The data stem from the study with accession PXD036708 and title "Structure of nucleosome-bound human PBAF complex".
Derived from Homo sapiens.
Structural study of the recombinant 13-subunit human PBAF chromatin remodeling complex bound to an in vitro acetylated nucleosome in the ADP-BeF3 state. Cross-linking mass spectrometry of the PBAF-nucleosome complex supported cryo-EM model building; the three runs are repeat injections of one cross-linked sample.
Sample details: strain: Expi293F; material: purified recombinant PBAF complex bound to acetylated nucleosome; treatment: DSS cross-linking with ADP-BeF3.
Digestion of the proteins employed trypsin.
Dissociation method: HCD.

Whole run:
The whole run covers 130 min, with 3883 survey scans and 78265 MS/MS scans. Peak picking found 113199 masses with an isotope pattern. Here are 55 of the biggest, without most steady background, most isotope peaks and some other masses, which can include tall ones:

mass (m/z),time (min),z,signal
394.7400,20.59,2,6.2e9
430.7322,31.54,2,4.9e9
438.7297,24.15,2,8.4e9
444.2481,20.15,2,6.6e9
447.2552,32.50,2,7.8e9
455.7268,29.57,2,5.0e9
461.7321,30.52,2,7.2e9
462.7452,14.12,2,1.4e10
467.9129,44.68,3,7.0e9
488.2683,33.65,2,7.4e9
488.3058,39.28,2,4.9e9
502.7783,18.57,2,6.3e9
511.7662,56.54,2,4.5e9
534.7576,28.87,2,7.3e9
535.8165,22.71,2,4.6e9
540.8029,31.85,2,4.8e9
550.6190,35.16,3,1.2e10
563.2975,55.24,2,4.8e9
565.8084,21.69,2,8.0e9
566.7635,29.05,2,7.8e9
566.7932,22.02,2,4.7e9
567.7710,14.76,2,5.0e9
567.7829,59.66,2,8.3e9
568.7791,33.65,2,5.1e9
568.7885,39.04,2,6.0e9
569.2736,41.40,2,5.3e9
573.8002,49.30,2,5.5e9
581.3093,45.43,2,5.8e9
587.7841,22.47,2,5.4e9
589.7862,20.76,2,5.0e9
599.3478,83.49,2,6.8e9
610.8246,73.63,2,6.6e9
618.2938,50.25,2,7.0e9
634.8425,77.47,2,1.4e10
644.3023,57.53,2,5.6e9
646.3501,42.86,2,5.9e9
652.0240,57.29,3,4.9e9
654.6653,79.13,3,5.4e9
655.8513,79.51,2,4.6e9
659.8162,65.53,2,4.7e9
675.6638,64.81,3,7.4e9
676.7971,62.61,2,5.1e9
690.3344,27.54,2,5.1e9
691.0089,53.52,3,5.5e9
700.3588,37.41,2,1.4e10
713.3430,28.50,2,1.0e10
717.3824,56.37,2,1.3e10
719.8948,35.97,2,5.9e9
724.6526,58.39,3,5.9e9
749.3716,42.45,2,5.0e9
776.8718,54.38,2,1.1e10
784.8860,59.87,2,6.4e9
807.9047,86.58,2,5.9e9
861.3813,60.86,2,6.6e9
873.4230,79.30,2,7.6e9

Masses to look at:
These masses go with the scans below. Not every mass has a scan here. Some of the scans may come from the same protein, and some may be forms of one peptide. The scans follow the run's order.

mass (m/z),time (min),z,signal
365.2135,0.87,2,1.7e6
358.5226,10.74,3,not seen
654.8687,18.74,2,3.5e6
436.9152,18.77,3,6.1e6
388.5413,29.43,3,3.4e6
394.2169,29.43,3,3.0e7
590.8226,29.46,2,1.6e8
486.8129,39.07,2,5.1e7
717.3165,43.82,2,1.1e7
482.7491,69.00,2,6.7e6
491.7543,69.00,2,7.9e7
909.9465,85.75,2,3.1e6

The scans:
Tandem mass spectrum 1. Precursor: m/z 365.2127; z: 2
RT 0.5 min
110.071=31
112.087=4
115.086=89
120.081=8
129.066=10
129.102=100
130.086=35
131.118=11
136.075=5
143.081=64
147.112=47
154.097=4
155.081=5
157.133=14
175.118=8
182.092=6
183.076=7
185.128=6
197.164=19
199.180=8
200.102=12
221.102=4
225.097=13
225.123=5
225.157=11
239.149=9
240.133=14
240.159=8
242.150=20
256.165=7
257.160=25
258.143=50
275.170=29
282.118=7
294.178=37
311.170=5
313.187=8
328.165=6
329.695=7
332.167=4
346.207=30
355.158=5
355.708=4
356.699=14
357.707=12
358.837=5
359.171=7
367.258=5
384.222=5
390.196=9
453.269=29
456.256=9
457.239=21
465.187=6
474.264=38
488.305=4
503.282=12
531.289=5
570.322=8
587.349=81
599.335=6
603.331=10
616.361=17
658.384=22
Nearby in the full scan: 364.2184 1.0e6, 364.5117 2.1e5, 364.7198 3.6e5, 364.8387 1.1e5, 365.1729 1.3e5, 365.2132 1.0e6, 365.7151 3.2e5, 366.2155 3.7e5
Annotated peaks:
147.112,y1 +K
275.170,y2 +Q
346.207,y3 +A
474.264,y4 +Q
587.349,y5 +L
294.178,y5²⁺
658.384,y6 +A
329.695,y6²⁺
143.081,b2 +AA
256.165,b3 +L
384.222,b4 +Q
129.102,y1-H2O
130.086,y1-NH3
257.160,y2-H2O
258.143,y2-NH3
456.256,y4-H2O
457.239,y4-NH3
570.322,y5-NH3
115.086,a2
356.699,p-NH3²⁺
157.133,int(AL-CO)
185.128,int(AL)
200.102,int(QA)
242.150,int(LQ)
313.187,int(ALQ)
Shortlist:
* AALQAQK: 0.99
Source protein: Chromatin-remodeling ATPase INO80 (INO80, Q9ULG1) (or a close relative)

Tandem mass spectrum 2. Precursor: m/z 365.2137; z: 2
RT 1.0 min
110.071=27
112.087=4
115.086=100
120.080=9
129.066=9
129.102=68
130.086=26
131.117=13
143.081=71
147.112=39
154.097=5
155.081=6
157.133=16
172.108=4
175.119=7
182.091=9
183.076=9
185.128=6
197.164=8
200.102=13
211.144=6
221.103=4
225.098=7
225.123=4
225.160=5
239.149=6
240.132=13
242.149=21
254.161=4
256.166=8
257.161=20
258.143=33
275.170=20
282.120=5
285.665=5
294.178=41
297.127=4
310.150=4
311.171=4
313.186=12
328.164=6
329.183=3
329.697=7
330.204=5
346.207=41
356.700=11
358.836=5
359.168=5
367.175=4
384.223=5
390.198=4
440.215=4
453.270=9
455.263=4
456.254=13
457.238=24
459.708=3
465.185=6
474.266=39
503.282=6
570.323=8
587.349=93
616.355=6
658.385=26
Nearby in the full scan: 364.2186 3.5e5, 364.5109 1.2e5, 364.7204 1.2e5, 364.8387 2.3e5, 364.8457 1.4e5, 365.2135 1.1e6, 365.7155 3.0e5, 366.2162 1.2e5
Same precursor as scan 1. Shared peaks include scan 1's y1, y2, y3, y4, y5, y5²⁺, y6 and y6²⁺.
Annotated peaks:
147.112,y1 +K
275.170,y2 +Q
346.207,y3 +A
474.266,y4 +Q
587.349,y5 +L
294.178,y5²⁺
658.385,y6 +A
329.697,y6²⁺
143.081,b2 +AA
256.166,b3 +L
384.223,b4 +Q
455.263,b5 +A
129.102,y1-H2O
130.086,y1-NH3
257.161,y2-H2O
258.143,y2-NH3
329.183,y3-NH3
456.254,y4-H2O
457.238,y4-NH3
570.323,y5-NH3
285.665,y5-NH3²⁺
115.086,a2
356.700,p-NH3²⁺
157.133,int(AL-CO)
172.108,int(QA-CO)
185.128,int(AL)
200.102,int(QA)
242.149,int(LQ)
313.186,int(ALQ)
Shortlist:
* AALQAQK: 0.99
Source protein: Chromatin-remodeling ATPase INO80 (INO80, Q9ULG1) (or a close relative)

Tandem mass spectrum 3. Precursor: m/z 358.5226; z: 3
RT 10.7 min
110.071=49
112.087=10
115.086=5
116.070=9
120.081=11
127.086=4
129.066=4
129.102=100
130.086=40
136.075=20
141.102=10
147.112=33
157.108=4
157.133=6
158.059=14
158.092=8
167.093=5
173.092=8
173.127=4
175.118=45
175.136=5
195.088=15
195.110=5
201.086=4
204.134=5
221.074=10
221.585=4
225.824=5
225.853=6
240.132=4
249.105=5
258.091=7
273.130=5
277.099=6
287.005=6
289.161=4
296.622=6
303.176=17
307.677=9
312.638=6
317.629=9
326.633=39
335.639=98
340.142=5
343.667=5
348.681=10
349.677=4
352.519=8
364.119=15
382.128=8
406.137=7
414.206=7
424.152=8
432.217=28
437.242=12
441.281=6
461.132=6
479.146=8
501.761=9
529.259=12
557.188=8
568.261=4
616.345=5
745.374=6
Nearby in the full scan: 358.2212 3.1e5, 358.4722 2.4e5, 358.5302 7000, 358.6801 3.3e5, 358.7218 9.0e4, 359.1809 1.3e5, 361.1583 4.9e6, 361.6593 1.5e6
Annotated peaks:
175.118,y1 +R
303.176,y2 +Q
432.217,y3 +E
745.374,y6 +EAL
437.242,y7²⁺ +K
501.761,y8²⁺ +E
201.086,b2 +AE
529.259,b5 +KEA
157.108,y1-H2O
158.092,y1-NH3
414.206,y3-H2O
173.092,a2
352.519,p-H2O³⁺
112.087,R-NH3 immonium
Shortlist:
* AEKEALEQR: 0.99
Source protein: Chromatin-remodeling ATPase INO80 (INO80, Q9ULG1)

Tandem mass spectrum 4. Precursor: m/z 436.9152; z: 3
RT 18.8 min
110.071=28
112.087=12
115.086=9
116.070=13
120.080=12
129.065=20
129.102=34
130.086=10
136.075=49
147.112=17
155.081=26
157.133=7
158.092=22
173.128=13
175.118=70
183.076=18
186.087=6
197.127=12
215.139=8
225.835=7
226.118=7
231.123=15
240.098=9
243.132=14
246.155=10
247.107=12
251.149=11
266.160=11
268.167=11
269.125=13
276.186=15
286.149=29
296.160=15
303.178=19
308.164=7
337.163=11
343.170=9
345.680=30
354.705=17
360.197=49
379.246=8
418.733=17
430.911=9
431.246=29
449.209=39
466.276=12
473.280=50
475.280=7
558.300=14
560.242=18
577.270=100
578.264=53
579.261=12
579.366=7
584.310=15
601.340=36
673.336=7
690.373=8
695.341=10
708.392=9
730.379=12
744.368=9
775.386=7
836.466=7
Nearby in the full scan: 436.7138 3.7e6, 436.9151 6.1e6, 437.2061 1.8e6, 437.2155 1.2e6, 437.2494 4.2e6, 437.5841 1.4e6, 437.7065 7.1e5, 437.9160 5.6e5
Annotated peaks:
175.118,y1 +R
246.155,y2 +A
360.197,y3 +N
473.280,y4 +L
601.340,y5 +Q
730.379,y6 +E
266.160,b2 +KH
379.246,b3 +L
466.276,b4 +S
579.366,b5 +I
354.705,b6²⁺ +E
836.466,b7 +Q
418.733,b7²⁺
475.280,b8²⁺ +L
158.092,y1-NH3
343.170,y3-NH3
584.310,y5-NH3
430.911,p-H2O³⁺
431.246,p-NH3³⁺
110.071,H immonium
112.087,R-NH3 immonium
Shortlist:
* KHLSIEQLNAR: 0.99
Source protein: Chromatin-remodeling ATPase INO80 (INO80, Q9ULG1)

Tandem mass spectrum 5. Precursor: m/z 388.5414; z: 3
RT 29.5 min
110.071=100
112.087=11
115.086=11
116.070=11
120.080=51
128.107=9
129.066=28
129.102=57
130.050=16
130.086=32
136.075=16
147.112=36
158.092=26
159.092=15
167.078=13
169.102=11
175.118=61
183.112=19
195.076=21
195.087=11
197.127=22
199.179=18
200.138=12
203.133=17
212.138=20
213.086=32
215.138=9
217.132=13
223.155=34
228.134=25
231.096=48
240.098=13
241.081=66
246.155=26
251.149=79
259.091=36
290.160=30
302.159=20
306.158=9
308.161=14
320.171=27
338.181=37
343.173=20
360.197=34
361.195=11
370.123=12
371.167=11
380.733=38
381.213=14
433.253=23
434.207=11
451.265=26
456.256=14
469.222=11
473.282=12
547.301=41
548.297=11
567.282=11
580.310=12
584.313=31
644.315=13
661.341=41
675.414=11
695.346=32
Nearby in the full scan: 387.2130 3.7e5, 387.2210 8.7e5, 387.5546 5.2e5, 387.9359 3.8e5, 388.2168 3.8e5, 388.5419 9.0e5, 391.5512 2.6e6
Annotated peaks: none
Shortlist: unidentified

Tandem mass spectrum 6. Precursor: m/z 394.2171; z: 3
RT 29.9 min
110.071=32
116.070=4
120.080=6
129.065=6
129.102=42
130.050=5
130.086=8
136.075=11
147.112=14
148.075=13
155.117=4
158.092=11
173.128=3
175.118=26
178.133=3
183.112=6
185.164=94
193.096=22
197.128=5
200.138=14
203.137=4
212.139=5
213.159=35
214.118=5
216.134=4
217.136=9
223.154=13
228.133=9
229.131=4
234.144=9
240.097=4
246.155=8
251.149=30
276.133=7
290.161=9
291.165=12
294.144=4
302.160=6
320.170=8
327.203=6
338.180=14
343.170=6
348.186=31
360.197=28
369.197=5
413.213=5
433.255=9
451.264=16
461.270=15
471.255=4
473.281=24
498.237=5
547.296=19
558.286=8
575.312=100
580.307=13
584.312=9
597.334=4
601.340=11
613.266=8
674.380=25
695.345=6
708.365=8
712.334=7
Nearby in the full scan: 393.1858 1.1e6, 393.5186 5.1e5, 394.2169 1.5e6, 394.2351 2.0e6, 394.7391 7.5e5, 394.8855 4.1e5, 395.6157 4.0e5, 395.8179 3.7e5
Compared with scan 4, the neutral mass is about 128.09 Da lighter. The peaks in common include scan 4's y1, y2, y3, y4 and y5. Shifted by that mass: scan 4's b3 to 251.149 (b2 here), b4 to 338.180 (b3 here), b5 to 451.264 (b4 here), b7 to 708.365 (b6 here).
Annotated peaks:
175.118,y1 +R
246.155,y2 +A
360.197,y3 +N
473.281,y4 +L
601.340,y5 +Q
251.149,b2 +HL
338.180,b3 +S
451.264,b4 +I
580.307,b5 +E
708.365,b6 +Q
158.092,y1-NH3
229.131,y2-NH3
343.170,y3-NH3
584.312,y5-NH3
320.170,b3-H2O
433.255,b4-H2O
223.154,a2
110.071,H immonium
Shortlist:
* HLSIEQLNAR: 0.99
Source protein: Chromatin-remodeling ATPase INO80 (INO80, Q9ULG1)

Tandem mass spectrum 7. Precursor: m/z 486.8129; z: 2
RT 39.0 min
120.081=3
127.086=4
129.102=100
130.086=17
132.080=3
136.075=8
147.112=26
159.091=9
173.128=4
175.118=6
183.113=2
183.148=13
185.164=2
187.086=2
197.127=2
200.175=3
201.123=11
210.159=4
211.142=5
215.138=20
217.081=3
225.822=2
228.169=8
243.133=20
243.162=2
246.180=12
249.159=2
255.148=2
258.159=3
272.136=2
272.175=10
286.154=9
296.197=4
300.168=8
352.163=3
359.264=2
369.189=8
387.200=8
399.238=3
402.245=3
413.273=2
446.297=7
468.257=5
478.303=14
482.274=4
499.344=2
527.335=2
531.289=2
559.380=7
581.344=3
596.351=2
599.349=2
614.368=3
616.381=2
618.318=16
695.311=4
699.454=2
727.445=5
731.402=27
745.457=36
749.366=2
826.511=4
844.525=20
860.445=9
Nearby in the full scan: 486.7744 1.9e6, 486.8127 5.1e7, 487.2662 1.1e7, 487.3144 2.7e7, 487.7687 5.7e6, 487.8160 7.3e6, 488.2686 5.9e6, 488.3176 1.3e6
Annotated peaks:
147.112,y1 +K
246.180,y2 +V
359.264,y3 +I
446.297,y4 +S
559.380,y5 +L
745.457,y6 +W
844.525,y7 +V
228.169,b2 +KV
527.335,b4 +WL
614.368,b5 +S
727.445,b6 +I
826.511,b7 +V
129.102,y1-H2O
130.086,y1-NH3
215.138,y4-NH3²⁺
210.159,b2-H2O
211.142,b2-NH3
596.351,b5-H2O
200.175,a2
699.454,a6
478.303,p-NH3²⁺
369.189,int(WLS-H2O)
387.200,int(WLS)
399.238,int(VWL)
413.273,int(LSIV)
159.091,W immonium
Shortlist:
* KVWLSIVK: 0.99
Source protein: Chromatin-remodeling ATPase INO80 (INO80, Q9ULG1)

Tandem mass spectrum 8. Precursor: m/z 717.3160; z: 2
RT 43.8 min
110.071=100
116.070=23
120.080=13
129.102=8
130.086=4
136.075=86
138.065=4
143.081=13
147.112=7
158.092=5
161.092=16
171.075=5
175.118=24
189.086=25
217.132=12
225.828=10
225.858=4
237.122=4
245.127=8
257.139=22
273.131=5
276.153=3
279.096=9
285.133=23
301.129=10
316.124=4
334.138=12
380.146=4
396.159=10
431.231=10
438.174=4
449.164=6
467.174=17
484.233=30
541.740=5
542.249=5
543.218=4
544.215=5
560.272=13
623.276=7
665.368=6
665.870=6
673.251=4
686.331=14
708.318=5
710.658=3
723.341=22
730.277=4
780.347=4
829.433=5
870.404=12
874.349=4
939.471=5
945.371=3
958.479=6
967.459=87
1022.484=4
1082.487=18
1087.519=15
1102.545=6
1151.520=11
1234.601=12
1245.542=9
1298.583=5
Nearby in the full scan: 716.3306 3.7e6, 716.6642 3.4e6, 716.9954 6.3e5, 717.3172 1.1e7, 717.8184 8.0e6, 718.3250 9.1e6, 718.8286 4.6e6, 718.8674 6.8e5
Annotated peaks:
175.118,y1 +R
431.231,y3 +QQ
560.272,y4 +E
723.341,y5 +Y
870.404,y6 +F
967.459,y7 +P
484.233,y7²⁺
1082.487,y8 +D
541.740,y8²⁺
1245.542,y9 +Y
623.276,y9²⁺
189.086,b2 +ST
467.174,b4 +YD
874.349,b7 +PFY
158.092,y1-NH3
171.075,b2-H2O
334.138,b3-H2O
449.164,b4-H2O
161.092,a2
708.318,p-H2O²⁺
217.132,int(PF-CO)
245.127,int(PF)
279.096,int(YD)
380.146,int(TYD)
120.080,F immonium
136.075,Y immonium
Shortlist:
* STYDPFYEQQR: 0.99
Source protein: Chromatin-remodeling ATPase INO80 (INO80, Q9ULG1)

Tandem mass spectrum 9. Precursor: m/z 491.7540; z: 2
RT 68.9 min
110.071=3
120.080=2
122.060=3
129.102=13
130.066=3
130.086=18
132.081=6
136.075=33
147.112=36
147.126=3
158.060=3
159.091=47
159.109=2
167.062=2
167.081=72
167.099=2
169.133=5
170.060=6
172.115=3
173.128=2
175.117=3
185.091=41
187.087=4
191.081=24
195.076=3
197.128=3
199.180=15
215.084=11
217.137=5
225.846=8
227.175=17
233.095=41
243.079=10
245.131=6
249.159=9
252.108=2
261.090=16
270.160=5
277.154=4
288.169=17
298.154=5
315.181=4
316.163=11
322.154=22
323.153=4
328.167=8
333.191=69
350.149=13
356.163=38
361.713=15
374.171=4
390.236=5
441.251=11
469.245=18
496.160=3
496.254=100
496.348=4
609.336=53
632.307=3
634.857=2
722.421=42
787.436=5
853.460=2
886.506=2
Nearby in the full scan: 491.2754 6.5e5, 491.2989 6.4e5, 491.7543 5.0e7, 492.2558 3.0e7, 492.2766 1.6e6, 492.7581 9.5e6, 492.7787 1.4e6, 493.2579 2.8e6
Annotated peaks:
147.112,y1 +K
333.191,y2 +W
496.254,y3 +Y
609.336,y4 +L
722.421,y5 +L
361.713,y5²⁺
853.460,y6 +M
261.090,b2 +EM
374.171,b3 +L
129.102,y1-H2O
130.086,y1-NH3
315.181,y2-H2O
316.163,y2-NH3
243.079,b2-H2O
356.163,b3-H2O
469.245,b4-H2O
632.307,b5-H2O
233.095,a2
199.180,int(LL-CO)
217.137,int(ML-CO)
227.175,int(LL)
245.131,int(ML)
249.159,int(LY-CO)
277.154,int(LY)
322.154,int(YW-CO)
350.149,int(YW)
390.236,int(LLY)
136.075,Y immonium
159.091,W immonium
Shortlist:
* EMLLYWK: 0.99
Source protein: Chromatin-remodeling ATPase INO80 (INO80, Q9ULG1)

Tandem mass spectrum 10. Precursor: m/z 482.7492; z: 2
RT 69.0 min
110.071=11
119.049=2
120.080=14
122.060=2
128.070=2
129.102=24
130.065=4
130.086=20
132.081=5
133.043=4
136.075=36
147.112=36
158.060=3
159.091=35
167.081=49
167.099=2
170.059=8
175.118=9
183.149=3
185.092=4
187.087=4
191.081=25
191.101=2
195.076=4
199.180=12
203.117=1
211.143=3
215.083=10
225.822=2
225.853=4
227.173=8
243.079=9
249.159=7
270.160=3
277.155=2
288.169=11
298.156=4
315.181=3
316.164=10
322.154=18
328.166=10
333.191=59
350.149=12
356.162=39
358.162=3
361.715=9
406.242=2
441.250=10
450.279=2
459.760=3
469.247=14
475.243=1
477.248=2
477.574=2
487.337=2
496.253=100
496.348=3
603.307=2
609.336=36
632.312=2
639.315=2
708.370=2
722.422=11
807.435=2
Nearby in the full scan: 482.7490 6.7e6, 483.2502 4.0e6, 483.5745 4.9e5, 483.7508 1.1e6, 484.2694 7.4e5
Against scan 9, this peptide measures about 18.01 Da lighter. Shared peaks include scan 9's y1, y2, y3, y4, y5 and y5²⁺. Shifted by that mass: scan 9's b2 to 243.079, b3 to 356.162.
Annotated peaks:
147.112,y1 +K
333.191,y2 +W
496.253,y3 +Y
609.336,y4 +L
722.422,y5 +L
361.715,y5²⁺
243.079,b2 +(pyro)-EM
356.162,b3 +L
469.247,b4 +L
632.312,b5 +Y
129.102,y1-H2O
130.086,y1-NH3
315.181,y2-H2O
316.164,y2-NH3
215.083,a2
328.166,a3
441.250,a4
199.180,int(LL-CO)
227.173,int(LL)
249.159,int(LY-CO)
277.155,int(LY)
322.154,int(YW-CO)
350.149,int(YW)
136.075,Y immonium
159.091,W immonium
Shortlist:
* (pyro)-EMLLYWK: 0.75
Source protein: Chromatin-remodeling ATPase INO80 (INO80, Q9ULG1), if the peptide is right

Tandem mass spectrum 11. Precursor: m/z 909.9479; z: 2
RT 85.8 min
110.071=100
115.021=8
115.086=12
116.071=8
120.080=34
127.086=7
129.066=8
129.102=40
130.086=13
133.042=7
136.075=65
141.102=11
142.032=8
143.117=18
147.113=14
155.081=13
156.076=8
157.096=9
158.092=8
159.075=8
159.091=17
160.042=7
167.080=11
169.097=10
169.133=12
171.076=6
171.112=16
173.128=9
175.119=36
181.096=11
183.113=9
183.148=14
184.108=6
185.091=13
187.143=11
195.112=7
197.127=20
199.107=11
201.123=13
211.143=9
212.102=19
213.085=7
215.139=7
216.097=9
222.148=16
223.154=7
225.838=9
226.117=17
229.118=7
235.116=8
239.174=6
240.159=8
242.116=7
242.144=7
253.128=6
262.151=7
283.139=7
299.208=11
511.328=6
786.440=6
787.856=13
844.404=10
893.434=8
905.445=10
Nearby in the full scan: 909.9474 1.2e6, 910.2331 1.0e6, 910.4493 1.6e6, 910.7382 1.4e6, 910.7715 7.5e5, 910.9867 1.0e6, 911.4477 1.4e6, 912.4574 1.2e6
Annotated peaks:
905.445,b7
787.856,b13²⁺
844.404,b14²⁺ +L
226.117,b2-H2O
136.075,Y immonium
Shortlist:
* DKELQQYQYYSAGLL: 0.30
Source protein: Chromatin-remodeling ATPase INO80 (INO80, Q9ULG1), if the peptide is right

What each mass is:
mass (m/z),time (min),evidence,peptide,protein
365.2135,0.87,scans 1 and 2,AALQAQK,INO80 (or a close relative)
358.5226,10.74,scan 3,AEKEALEQR,INO80
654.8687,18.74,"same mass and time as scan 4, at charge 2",KHLSIEQLNAR,INO80
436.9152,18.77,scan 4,KHLSIEQLNAR,INO80
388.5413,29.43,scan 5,no label,-
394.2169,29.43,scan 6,HLSIEQLNAR,INO80
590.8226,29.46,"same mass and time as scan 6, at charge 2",HLSIEQLNAR,INO80
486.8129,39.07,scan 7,KVWLSIVK,INO80
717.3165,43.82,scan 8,STYDPFYEQQR,INO80
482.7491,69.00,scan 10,(pyro)-EMLLYWK (uncertain),"INO80, if the peptide is right"
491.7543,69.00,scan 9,EMLLYWK,INO80
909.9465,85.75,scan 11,DKELQQYQYYSAGLL (only a guess),"INO80, if the peptide is right"

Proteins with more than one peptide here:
- Scans 1, 2, 3, 4, 6, 7, 8 and 9: 7 peptides of Chromatin-remodeling ATPase INO80 (INO80, Q9ULG1). These scans cover residues 192-202, 266-276, 279-286, 321-327, 342-348 and 361-369 of its 1556 residues. 1 of the peptides could also come from a close relative. Scans 10 and 11 may belong here too.